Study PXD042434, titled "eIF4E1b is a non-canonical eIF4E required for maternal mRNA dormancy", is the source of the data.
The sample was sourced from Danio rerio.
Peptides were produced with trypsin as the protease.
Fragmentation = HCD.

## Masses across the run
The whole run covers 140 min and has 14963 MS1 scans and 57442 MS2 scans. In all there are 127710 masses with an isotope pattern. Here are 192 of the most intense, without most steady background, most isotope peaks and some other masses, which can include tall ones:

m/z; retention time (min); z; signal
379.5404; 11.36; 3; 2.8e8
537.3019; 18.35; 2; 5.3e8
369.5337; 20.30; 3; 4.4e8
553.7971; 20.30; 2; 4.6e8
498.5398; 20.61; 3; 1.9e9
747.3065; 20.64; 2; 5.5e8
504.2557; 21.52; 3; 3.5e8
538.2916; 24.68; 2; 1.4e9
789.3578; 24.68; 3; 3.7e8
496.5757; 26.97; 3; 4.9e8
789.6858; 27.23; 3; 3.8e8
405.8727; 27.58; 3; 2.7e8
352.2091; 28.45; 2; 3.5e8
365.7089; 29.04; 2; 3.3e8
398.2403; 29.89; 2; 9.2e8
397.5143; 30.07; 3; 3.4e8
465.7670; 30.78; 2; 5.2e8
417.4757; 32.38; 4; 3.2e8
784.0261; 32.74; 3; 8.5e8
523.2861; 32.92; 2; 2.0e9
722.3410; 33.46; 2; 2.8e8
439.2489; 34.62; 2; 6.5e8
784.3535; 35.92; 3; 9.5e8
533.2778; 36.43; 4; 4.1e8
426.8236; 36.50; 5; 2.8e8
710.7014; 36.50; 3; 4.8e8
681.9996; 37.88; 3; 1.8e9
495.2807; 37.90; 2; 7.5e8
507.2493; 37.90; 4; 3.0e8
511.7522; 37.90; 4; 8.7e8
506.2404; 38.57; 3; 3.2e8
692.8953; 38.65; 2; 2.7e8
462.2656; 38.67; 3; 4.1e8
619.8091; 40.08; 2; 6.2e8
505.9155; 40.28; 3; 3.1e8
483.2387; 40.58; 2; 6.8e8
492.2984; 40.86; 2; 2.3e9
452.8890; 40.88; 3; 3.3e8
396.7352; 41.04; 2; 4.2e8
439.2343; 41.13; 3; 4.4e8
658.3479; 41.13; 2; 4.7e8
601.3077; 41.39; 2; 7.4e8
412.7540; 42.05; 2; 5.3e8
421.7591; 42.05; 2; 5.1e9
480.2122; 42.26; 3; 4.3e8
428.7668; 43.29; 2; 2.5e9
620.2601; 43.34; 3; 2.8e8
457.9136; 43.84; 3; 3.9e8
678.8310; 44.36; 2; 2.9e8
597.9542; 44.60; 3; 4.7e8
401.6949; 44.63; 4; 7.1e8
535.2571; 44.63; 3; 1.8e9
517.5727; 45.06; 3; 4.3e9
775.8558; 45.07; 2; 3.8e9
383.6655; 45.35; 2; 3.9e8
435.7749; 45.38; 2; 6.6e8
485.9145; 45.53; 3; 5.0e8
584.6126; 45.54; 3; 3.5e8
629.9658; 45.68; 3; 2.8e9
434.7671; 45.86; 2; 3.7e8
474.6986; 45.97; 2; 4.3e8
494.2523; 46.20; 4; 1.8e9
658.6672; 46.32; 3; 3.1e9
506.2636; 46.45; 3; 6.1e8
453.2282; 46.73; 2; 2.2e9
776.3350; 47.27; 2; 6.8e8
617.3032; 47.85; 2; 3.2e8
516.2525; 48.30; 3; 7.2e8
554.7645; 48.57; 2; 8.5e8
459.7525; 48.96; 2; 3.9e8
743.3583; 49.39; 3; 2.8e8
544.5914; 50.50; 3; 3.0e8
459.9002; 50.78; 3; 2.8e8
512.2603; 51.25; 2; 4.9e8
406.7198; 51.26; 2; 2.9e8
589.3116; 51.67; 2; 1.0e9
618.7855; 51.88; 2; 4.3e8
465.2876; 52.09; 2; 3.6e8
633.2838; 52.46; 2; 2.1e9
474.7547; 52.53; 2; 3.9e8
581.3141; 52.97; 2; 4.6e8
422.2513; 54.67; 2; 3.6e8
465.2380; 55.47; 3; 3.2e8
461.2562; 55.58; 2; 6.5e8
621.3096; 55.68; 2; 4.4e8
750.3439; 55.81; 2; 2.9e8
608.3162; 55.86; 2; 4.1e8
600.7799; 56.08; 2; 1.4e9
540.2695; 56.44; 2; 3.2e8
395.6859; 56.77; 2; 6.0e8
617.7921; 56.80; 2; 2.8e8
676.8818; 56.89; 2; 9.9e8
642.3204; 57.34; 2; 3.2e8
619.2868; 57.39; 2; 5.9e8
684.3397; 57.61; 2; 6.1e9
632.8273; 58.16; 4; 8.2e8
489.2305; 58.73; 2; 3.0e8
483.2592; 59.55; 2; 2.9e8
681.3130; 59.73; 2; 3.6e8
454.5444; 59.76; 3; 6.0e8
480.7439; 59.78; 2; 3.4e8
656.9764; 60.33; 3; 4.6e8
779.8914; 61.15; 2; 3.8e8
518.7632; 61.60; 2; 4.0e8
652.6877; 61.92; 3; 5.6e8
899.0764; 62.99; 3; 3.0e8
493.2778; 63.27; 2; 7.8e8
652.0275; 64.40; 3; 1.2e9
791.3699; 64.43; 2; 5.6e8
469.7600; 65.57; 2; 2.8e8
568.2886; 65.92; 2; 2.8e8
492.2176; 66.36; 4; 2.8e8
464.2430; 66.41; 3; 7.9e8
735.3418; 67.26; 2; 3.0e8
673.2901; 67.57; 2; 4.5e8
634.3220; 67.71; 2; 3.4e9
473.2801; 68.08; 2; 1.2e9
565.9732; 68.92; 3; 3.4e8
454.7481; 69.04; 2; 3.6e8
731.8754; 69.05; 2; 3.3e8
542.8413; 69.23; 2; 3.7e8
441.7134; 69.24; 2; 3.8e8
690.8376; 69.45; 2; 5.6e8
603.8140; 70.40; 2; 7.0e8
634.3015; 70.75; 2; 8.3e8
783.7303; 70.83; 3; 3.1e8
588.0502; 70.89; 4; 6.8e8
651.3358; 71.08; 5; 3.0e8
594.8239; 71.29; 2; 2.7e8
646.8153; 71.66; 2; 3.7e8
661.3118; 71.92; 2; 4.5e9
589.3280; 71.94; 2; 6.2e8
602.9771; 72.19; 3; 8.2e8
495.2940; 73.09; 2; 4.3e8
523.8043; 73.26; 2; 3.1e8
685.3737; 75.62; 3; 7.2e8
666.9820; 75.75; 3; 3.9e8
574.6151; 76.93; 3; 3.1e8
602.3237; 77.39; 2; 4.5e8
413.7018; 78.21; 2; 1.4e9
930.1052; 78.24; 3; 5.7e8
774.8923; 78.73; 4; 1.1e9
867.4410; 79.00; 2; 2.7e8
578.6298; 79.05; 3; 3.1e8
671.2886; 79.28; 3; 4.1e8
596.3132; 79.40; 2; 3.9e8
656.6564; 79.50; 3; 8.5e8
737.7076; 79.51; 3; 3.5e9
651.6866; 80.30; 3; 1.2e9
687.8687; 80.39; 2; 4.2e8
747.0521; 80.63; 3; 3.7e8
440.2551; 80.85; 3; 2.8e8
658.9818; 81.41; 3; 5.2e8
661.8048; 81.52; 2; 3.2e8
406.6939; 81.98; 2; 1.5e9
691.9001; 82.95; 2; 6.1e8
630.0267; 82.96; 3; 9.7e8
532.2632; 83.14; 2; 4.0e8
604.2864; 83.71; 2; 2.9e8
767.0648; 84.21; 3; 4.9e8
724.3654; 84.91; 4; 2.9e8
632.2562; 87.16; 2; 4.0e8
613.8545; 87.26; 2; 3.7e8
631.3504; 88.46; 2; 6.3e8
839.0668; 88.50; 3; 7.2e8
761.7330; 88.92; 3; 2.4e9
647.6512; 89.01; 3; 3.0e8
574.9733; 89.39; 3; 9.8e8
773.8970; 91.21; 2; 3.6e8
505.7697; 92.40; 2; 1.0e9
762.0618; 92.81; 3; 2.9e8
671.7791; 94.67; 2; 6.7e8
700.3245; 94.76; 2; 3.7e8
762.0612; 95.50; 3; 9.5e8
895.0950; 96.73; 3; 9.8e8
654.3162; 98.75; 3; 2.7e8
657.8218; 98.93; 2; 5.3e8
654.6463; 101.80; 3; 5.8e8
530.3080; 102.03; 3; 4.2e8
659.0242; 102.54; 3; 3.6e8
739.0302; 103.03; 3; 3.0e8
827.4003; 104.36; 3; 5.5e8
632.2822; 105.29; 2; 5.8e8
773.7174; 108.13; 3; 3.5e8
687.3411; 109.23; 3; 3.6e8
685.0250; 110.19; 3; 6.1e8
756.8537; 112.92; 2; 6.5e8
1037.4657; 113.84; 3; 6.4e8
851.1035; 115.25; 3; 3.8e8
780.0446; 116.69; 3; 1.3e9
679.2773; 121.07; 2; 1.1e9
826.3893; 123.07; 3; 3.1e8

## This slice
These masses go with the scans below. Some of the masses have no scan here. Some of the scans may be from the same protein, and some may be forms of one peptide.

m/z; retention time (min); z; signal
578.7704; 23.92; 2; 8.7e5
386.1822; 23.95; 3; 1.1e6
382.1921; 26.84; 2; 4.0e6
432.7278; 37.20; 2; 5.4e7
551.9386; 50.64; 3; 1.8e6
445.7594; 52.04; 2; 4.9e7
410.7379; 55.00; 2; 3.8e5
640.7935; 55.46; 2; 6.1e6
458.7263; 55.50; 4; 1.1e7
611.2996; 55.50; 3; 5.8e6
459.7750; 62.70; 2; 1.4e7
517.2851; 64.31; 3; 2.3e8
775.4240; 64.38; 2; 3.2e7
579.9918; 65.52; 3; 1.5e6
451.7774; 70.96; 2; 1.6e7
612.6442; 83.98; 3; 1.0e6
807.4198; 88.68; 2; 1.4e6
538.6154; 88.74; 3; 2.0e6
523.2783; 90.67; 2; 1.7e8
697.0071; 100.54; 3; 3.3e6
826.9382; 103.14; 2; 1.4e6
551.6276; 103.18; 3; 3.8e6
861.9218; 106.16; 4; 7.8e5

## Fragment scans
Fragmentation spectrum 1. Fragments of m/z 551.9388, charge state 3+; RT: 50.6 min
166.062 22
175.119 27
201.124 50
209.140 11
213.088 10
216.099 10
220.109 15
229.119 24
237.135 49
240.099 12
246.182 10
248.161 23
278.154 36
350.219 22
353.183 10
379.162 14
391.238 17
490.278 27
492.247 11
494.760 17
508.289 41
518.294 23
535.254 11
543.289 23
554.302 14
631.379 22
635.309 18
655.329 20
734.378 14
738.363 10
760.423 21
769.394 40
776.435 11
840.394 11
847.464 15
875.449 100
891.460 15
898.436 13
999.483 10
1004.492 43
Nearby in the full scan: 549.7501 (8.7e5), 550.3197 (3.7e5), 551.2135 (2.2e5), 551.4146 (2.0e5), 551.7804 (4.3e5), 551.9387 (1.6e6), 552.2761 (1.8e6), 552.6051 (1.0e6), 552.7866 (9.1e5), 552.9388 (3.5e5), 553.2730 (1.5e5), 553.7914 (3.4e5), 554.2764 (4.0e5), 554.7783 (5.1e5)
Best hit: VHLSAM[+15.9949]TENTYLMK - 0.99
From: a variant or close relative of Vitellogenin 1 (vtg1, Q1LWN2)
Assignments: b2 at 237.135, b5 at 508.289, y6 at 769.394, y2 at 278.154, b5-H2O at 490.278, b3 at 350.219, b6 at 655.329, y3 at 391.238, internal NTY at 379.162, y4 at 554.302, y7 at 898.436, a2 at 209.140, internal NTYL at 492.247, y8 at 999.483, b7-H2O at 738.363
Probably mixed in: VEDEIETLR, 2+, precursor 552.29. Ions: y1 at 175.119, b2 at 229.119, y4 at 518.294, y5 at 631.379, y6 at 760.423, y7 at 875.449, y8 at 1004.492

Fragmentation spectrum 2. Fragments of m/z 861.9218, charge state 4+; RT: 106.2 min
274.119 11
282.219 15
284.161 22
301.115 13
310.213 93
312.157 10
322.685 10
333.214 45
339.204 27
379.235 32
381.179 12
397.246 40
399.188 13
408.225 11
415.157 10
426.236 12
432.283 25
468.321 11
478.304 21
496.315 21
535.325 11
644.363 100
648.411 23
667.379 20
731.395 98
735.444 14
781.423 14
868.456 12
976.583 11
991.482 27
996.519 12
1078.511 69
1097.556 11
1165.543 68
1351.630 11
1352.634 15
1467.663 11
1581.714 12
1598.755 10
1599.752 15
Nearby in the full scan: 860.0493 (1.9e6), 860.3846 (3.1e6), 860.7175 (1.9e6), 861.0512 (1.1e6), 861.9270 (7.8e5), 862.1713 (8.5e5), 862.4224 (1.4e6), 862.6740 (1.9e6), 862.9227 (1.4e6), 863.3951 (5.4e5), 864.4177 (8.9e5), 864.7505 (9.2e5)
Best hit: SVPLVPQLSLQNSQTSNANDWSSEMSPDVSVK - 0.90
From: a variant or close relative of Vitellogenin 1 (vtg1, Q1LWN2)
Assignments: y6 at 644.363, y7 at 731.395, internal VPL at 310.213, y10 at 1078.511, y11 at 1165.543, y3 at 333.214, b4 at 397.246, b4-H2O at 379.235, internal PQL at 339.204, y9 at 991.482, y4 at 432.283, internal PLVPQL at 648.411, b3 at 284.161, b5-H2O at 478.304, b5 at 496.315, internal PQLSLQ at 667.379, y12 isotope at 1352.634, internal SPDV at 399.188, internal AND at 301.115, internal PQLS at 426.236, y12 at 1351.630, internal PLVPQ at 535.325, internal WS at 274.119, a5 at 468.321, internal PDV at 312.157, internal NAND at 415.157, y6(2+) at 322.685

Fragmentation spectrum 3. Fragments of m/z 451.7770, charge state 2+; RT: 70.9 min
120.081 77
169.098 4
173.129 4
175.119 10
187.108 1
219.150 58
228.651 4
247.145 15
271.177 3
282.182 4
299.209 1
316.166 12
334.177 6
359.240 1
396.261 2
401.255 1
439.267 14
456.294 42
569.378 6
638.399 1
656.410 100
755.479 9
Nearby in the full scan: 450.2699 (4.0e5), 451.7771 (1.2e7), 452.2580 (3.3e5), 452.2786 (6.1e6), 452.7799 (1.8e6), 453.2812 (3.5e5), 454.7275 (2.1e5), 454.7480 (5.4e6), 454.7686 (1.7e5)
Best hit: FVSIPALR - 0.99
From: a variant or close relative of Vitellogenin 1 (vtg1, Q1LWN2)
Assignments: y6 at 656.410, F immonium at 120.081, a2 at 219.150, y4 at 456.294, b2 at 247.145, y4-NH3 at 439.267, b3-H2O at 316.166, y1 at 175.119, y7 at 755.479, y5 at 569.378, b3 at 334.177, internal PA at 169.098, internal IPA at 282.182, y4(2+) at 228.651, y2-NH3 at 271.177, y3 at 359.240, internal VS at 187.108, y6-H2O at 638.399

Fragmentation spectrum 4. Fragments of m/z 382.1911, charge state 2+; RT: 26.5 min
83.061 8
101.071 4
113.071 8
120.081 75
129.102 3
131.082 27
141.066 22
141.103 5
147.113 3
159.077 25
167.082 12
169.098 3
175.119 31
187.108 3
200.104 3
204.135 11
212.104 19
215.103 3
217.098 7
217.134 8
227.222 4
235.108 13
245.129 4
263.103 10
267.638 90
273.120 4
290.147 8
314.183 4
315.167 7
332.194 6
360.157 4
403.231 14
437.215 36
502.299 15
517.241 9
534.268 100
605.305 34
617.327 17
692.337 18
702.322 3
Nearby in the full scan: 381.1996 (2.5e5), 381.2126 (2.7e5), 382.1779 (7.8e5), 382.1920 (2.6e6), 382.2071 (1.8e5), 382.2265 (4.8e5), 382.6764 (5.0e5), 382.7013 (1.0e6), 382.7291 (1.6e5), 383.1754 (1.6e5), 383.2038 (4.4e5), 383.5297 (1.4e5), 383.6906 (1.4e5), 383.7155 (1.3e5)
Best hit: ASAPFDR - 0.99
From: a variant or close relative of Vitellogenin 1 (vtg1, Q1LWN2)
Assignments: y4 at 534.268, y4(2+) at 267.638, F immonium at 120.081, y3 at 437.215, y5 at 605.305, y1 at 175.119, a2 at 131.082, b2 at 159.077, b2-H2O at 141.066, b3-H2O at 212.104, y6 at 692.337, y4-NH3 at 517.241, y2 at 290.147, internal PF-CO at 217.134, internal AP-CO at 141.103, internal PFD at 360.157, internal PF at 245.129, y2-NH3 at 273.120, internal AP at 169.098
Probably mixed in: FDVAQGK, 2+, precursor 382.70. Ions: y1 at 147.113, y2 at 204.135, b2 at 263.103, y3 at 332.194, y4 at 403.231, y5 at 502.299, y6 at 617.327

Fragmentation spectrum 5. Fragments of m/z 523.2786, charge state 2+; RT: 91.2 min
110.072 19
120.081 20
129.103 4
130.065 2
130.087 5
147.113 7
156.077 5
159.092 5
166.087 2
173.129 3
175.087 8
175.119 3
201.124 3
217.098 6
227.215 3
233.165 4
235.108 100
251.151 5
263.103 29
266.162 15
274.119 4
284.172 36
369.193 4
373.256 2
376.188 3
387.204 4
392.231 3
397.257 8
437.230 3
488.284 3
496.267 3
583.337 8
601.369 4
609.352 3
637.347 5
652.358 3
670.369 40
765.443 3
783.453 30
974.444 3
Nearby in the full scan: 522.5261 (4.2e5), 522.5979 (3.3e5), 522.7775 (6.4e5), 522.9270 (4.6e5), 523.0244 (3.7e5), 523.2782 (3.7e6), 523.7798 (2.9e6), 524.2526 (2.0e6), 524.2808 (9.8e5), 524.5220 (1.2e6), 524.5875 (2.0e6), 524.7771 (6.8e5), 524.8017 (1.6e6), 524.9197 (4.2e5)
Best hit: DFLSWIHK - 0.99
From: a variant or close relative of Vitellogenin 1 (vtg1, Q1LWN2)
Assignments: a2 at 235.108, y5 at 670.369, y2 at 284.172, y6 at 783.453, b2 at 263.103, F immonium at 120.081, H immonium at 110.072, y2-H2O at 266.162, y3 at 397.257, y4 at 583.337, y1 at 147.113, W immonium at 159.092, internal IH at 251.151, y1-NH3 at 130.087, internal SW at 274.119, internal LSW-H2O at 369.193, y1-H2O at 129.103, internal LSW at 387.204, y6(2+) at 392.231, y5-H2O at 652.358, b3 at 376.188, internal LS at 201.124, y6-H2O at 765.443, internal WIH at 437.230, internal LS-CO at 173.129

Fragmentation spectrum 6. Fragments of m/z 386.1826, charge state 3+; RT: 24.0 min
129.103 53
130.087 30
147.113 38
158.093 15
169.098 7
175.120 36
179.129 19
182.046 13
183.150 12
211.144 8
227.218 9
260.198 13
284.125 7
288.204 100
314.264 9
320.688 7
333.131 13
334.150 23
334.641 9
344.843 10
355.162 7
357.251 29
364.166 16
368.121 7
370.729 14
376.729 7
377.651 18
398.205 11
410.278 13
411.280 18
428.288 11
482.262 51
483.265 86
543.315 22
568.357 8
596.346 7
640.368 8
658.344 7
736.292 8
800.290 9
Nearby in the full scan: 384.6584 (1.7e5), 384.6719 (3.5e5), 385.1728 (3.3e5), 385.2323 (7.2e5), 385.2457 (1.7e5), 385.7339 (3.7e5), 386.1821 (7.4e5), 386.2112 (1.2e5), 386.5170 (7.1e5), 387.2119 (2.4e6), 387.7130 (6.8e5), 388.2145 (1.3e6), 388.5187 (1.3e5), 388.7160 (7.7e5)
Best hit: DM[+15.9949]VHDDAPLK - 0.99
From: a variant or close relative of Vitellogenin 1 (vtg1, Q1LWN2)
Assignments: y1-H2O at 129.103, y1 at 147.113, y1-NH3 at 130.087, y3 at 357.251, y5 at 543.315, y3(2+) at 179.129, y2 at 260.198, y4-H2O at 410.278, y4 at 428.288, y7(2+) at 398.205, b7 at 800.290, b7-CH4SO at 736.292, y6 at 658.344, internal HDD at 368.121, internal DAP at 284.125

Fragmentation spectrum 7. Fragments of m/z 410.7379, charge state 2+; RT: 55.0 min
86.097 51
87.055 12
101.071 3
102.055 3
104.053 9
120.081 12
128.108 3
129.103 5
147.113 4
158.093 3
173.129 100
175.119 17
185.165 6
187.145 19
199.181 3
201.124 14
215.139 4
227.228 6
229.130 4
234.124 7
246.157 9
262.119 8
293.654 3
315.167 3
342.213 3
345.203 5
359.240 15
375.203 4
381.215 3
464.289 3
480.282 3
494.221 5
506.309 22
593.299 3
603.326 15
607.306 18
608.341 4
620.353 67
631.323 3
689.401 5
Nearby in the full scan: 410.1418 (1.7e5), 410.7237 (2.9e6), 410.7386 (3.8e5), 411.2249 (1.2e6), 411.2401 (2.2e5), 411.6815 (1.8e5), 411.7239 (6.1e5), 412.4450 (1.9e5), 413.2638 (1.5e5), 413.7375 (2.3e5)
Best hit: SLNFIAR - 0.99
From: a variant or close relative of Vitellogenin 1 (vtg1, Q1LWN2)
Assignments: a2 at 173.129, y5 at 620.353, L/I immonium at 86.097, y4 at 506.309, y1 at 175.119, y5-NH3 at 603.326, y3 at 359.240, b2 at 201.124, F immonium at 120.081, N immonium at 87.055, y2 at 246.157, internal NF at 262.119, internal NF-CO at 234.124, y2-NH3 at 229.130, internal LNF at 375.203, b3 at 315.167, y1-NH3 at 158.093, y3-NH3 at 342.213

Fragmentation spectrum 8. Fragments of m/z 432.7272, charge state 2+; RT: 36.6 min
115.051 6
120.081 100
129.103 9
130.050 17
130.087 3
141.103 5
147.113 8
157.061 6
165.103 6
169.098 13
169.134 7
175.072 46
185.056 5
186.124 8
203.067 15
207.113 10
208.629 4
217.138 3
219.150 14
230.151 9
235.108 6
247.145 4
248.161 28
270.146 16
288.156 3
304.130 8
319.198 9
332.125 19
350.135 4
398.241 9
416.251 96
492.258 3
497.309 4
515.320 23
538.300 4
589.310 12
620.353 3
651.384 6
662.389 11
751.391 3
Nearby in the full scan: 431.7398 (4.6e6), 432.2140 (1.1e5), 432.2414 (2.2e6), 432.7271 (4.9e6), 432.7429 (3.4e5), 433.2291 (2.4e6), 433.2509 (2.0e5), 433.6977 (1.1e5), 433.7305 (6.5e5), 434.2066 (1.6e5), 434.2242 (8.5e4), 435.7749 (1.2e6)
Best hit: DSFVPATK - 0.99
From: a variant or close relative of Vitellogenin 1 (vtg1, Q1LWN2)
Assignments: F immonium at 120.081, y4 at 416.251, a2 at 175.072, y2 at 248.161, y5 at 515.320, b3-H2O at 332.125, internal PAT at 270.146, b2 at 203.067, internal FV-CO at 219.150, internal PA at 169.098, y6 at 662.389, internal SF-CO at 207.113, y3 at 319.198, y4-H2O at 398.241, y2-H2O at 230.151, y1-H2O at 129.103, y1 at 147.113, internal SF at 235.108, internal PA-CO at 141.103, b2-H2O at 185.056, y5-H2O at 497.309, internal FV at 247.145, b3 at 350.135, y4(2+) at 208.629, y1-NH3 at 130.087

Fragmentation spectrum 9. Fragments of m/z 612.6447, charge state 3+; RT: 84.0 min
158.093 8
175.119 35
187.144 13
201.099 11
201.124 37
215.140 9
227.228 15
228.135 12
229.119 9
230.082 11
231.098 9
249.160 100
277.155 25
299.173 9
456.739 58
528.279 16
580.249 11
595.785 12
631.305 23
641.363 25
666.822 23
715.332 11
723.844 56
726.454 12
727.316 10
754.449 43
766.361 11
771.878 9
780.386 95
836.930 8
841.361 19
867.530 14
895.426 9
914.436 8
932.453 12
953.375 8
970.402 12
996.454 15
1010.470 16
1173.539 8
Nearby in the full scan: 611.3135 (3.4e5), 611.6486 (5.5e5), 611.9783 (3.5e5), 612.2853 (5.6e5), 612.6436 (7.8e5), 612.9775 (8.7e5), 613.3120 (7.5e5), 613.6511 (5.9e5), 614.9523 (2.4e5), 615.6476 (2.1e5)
Best hit: YILNAAYDTGFRFER - 0.99
From: a variant or close relative of Vitellogenin 1 (vtg1, Q1LWN2)
Assignments: a2 at 249.160, y13(2+) at 780.386, y7(2+) at 456.739, y12(2+) at 723.844, y1 at 175.119, b2 at 277.155, y10(2+) at 631.305, y11(2+) at 666.822, y8-NH3 at 1010.470, internal LN at 228.135, y9(2+) at 595.785, y12-NH3(2+) at 715.332, y13-NH3(2+) at 771.878, internal LNA at 299.173, y14(2+) at 836.930, y9-NH3 at 1173.539, y1-NH3 at 158.093

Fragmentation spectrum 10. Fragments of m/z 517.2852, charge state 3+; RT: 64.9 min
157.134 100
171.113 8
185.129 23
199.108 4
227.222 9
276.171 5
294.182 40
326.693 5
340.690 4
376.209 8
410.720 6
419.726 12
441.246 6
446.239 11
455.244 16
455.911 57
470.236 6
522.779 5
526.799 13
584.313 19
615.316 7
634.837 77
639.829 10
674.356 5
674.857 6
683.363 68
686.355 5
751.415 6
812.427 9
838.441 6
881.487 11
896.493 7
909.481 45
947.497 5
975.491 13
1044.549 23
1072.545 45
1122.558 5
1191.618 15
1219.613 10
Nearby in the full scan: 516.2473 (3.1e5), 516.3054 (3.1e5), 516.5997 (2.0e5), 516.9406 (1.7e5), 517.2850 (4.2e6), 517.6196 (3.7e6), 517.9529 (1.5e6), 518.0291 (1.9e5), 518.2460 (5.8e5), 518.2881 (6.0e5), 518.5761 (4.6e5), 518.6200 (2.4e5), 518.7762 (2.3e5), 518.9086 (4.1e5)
Best hit: ALPTDRPLASAYFK - 0.99
From: a variant or close relative of Vitellogenin 1 (vtg1, Q1LWN2)
Assignments: a2 at 157.134, y11(2+) at 634.837, y12(2+) at 683.363, y12(3+) at 455.911, y2 at 294.182, b2 at 185.129, y10(2+) at 584.313, y9(2+) at 526.799, b7(2+) at 376.209, internal PT-CO at 171.113, y8 at 896.493, y5 at 615.316, y12-NH3(2+) at 674.857, internal PTDR at 470.236, b7 at 751.415, y12-H2O(2+) at 674.356, y6 at 686.355, y2-H2O at 276.171, internal PT at 199.108

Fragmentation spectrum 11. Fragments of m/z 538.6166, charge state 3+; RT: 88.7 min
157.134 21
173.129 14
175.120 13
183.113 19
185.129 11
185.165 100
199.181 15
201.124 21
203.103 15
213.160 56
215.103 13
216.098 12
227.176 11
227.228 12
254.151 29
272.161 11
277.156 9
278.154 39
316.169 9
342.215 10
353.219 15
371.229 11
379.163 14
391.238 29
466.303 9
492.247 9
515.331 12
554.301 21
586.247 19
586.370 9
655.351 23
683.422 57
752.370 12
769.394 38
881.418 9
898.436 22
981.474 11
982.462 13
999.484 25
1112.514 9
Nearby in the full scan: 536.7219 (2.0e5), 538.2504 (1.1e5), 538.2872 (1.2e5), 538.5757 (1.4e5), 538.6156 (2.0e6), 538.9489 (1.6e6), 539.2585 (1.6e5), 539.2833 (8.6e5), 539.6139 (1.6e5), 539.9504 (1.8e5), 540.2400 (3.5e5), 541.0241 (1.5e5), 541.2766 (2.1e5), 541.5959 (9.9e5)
Best hit: VLLSAMTENTYLMK - 0.99
From: a variant or close relative of Vitellogenin 1 (vtg1, Q1LWN2)
Assignments: a2 at 185.165, b2 at 213.160, y2 at 278.154, y6 at 769.394, internal LSA-H2O at 254.151, y3 at 391.238, y8 at 999.484, y5 at 655.351, y7 at 898.436, y4 at 554.301, internal LS at 201.124, internal LS-H2O at 183.113, internal LL-CO at 199.181, internal NTY at 379.163, internal LS-CO at 173.129, y8-NH3 at 982.462, y6-NH3 at 752.370, internal NT at 216.098, internal LL at 227.176, y8-H2O at 981.474, internal LSA at 272.161, internal NTYL at 492.247, b5-H2O at 466.303, y9-H2O at 1112.514, y7-NH3 at 881.418, internal YL at 277.156

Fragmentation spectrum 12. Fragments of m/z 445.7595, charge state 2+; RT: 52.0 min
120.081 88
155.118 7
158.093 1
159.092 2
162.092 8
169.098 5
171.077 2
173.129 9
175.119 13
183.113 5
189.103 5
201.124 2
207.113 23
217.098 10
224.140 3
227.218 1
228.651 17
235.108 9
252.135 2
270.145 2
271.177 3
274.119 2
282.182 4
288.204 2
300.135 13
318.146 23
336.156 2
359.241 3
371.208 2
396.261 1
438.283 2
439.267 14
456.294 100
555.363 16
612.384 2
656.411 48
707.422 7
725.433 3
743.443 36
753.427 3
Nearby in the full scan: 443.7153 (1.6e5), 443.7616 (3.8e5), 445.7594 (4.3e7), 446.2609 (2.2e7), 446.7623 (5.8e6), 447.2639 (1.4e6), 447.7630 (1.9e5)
Best hit: FSTVPALR - 0.99
From: a variant or close relative of Vitellogenin 1 (vtg1, Q1LWN2)
Assignments: y4 at 456.294, F immonium at 120.081, y6 at 656.411, y7 at 743.443, a2 at 207.113, b3-H2O at 318.146, y4(2+) at 228.651, y5 at 555.363, y4-NH3 at 439.267, y1 at 175.119, b2-H2O at 217.098, b2 at 235.108, internal TV-CO at 173.129, internal PA at 169.098, internal TV-H2O at 183.113, internal PAL at 282.182, y2-NH3 at 271.177, y3 at 359.241, y7-H2O at 725.433, b3 at 336.156, internal TV at 201.124, y2 at 288.204, y4-H2O at 438.283, y1-NH3 at 158.093

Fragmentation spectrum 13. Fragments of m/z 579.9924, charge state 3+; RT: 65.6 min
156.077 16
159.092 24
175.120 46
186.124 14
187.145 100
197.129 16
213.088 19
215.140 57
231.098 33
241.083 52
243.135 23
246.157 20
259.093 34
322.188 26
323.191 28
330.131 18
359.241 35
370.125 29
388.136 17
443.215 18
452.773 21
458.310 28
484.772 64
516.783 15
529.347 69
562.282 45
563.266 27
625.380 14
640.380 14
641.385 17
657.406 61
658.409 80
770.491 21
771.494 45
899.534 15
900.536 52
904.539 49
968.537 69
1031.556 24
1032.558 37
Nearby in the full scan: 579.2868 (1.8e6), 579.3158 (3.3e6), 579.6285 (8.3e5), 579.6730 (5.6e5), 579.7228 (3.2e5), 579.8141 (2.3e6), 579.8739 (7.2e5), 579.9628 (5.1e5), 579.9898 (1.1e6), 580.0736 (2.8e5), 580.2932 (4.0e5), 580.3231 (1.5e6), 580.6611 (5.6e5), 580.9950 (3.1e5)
Best hit: TIIEEAIPMVSGPKPR - 0.90
From: a variant or close relative of Vitellogenin 1 (vtg1, Q1LWN2)
Assignments: a2 at 187.145, y9 at 968.537, y9(2+) at 484.772, b2 at 215.140, y1 at 175.120, internal IEEA at 443.215, internal EEA at 330.131, b2-H2O at 197.129
Probably mixed in: EEELQAVLAR, 2+, precursor 579.32. Ions: y2 at 246.157, b2 at 259.093, y3 at 359.241, b3 at 388.136, y4 at 458.310, y5 at 529.347, y6 at 657.406, y7 at 770.491, y8 at 899.534

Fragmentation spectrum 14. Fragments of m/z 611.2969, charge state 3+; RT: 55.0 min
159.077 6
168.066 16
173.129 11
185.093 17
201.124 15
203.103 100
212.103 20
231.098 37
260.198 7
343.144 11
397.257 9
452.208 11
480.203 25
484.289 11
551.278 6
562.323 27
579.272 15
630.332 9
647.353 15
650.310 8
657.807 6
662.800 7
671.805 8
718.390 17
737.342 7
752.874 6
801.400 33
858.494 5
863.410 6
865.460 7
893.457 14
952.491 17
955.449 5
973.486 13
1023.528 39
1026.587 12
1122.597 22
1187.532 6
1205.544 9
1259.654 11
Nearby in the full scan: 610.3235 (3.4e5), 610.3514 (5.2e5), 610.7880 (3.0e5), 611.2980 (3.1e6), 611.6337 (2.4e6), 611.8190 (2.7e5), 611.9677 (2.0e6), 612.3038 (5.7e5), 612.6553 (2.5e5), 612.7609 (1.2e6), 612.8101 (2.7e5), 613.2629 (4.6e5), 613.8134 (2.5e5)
Best hit: TEPNMHVASFAYSHIK - 0.99
From: a variant or close relative of Vitellogenin 1 (vtg1, Q1LWN2)
Assignments: a2 at 203.103, y9 at 1023.528, b2 at 231.098, y14(2+) at 801.400, internal PNMH at 480.203, y10 at 1122.597, internal PN at 212.103, y6 at 718.390, y8 at 952.491, y5 at 647.353, internal PNMHV at 579.272, y4 at 484.289, internal PNM at 343.144, y11 at 1259.654, y11(2+) at 630.332, y3 at 397.257, internal PNMHVA at 650.310, y7 at 865.460, y2 at 260.198, internal AS at 159.077, y13(2+) at 752.874

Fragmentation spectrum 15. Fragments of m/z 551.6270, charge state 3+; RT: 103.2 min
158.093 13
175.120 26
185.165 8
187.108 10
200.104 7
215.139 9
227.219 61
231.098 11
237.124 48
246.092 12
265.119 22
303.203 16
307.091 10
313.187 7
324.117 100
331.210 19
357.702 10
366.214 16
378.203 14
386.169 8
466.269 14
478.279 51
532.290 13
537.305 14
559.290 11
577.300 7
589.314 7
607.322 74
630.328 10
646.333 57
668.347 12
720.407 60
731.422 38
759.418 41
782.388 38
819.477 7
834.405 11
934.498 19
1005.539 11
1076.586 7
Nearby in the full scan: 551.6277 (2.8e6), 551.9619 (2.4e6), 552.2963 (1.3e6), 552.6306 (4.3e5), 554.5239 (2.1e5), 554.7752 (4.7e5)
Best hit: TYLAGAAADVIEFGVR - 0.99
From: a variant or close relative of Vitellogenin 1 (vtg1, Q1LWN2)
Assignments: y5 at 607.322, y6 at 720.407, y4 at 478.279, a2 at 237.124, y1 at 175.120, b2 at 265.119, y8 at 934.498, y3 at 331.210, b3 at 378.203, y1-NH3 at 158.093, y9 at 1005.539, b6-H2O at 559.290, b9 at 834.405, b7-H2O at 630.328, y7 at 819.477, y10 at 1076.586, internal AGA at 200.104, internal LAGA at 313.187, b6 at 577.300, y5-H2O at 589.314
Probably mixed in: FRLDNLLNMAYGVK, 3+, precursor 551.97. Ions: y3 at 303.203, y4 at 466.269, b4 at 532.290, y5 at 537.305, b5 at 646.333, y6 at 668.347, b6 at 759.418, y7 at 782.388

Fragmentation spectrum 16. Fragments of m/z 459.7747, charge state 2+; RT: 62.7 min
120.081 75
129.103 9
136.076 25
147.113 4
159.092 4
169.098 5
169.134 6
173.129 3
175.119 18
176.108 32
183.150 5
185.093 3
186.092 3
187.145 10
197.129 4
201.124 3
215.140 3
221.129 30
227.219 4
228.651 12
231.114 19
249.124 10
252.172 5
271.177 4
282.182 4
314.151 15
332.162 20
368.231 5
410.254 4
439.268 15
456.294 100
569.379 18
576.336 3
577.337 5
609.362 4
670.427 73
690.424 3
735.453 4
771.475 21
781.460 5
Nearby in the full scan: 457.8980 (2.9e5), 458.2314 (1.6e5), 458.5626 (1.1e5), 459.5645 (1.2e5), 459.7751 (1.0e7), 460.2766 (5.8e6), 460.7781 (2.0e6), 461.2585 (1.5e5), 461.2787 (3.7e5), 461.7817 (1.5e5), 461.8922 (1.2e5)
Best hit: FTTIPALR - 0.99
From: a variant or close relative of Vitellogenin 1 (vtg1, Q1LWN2)
Assignments: y4 at 456.294, F immonium at 120.081, y6 at 670.427, a2 at 221.129, y7 at 771.475, b3-H2O at 332.162, b2-H2O at 231.114, y1 at 175.119, y5 at 569.379, y4-NH3 at 439.268, y4(2+) at 228.651, internal TI-CO at 187.145, b2 at 249.124, internal PA at 169.098, y2-NH3 at 271.177, internal IPA at 282.182, internal TI-H2O at 197.129, internal TI at 215.140

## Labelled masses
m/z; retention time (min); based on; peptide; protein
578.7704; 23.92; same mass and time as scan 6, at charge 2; DM[+15.9949]VHDDAPLK; a variant or close relative of vtg1
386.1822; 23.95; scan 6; DM[+15.9949]VHDDAPLK; a variant or close relative of vtg1
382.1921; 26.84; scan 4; ASAPFDR; a variant or close relative of vtg1
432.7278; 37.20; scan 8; DSFVPATK; a variant or close relative of vtg1
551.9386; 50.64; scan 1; VHLSAM[+15.9949]TENTYLMK; a variant or close relative of vtg1
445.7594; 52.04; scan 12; FSTVPALR; a variant or close relative of vtg1
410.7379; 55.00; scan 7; SLNFIAR; a variant or close relative of vtg1
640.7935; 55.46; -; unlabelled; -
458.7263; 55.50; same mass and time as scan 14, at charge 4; TEPNMHVASFAYSHIK; a variant or close relative of vtg1
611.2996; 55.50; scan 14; TEPNMHVASFAYSHIK; a variant or close relative of vtg1
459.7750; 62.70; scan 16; FTTIPALR; a variant or close relative of vtg1
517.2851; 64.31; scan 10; ALPTDRPLASAYFK; a variant or close relative of vtg1
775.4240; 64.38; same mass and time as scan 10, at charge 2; ALPTDRPLASAYFK; a variant or close relative of vtg1
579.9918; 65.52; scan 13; TIIEEAIPMVSGPKPR; a variant or close relative of vtg1
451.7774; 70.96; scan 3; FVSIPALR; a variant or close relative of vtg1
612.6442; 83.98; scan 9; YILNAAYDTGFRFER; a variant or close relative of vtg1
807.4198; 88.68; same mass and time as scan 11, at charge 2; VLLSAMTENTYLMK; a variant or close relative of vtg1
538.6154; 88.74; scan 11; VLLSAMTENTYLMK; a variant or close relative of vtg1
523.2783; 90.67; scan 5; DFLSWIHK; a variant or close relative of vtg1
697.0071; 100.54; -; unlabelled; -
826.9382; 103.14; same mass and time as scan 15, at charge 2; TYLAGAAADVIEFGVR; a variant or close relative of vtg1
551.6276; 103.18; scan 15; TYLAGAAADVIEFGVR; a variant or close relative of vtg1
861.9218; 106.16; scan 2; SVPLVPQLSLQNSQTSNANDWSSEMSPDVSVK; a variant or close relative of vtg1

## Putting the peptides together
- Scans 1, 2, 3, 4, 5, 6, 7, 8, 9, 10, 11, 12, 13, 14, 15 and 16: 16 peptides of Vitellogenin 1 (vtg1, Q1LWN2) or of its close relatives.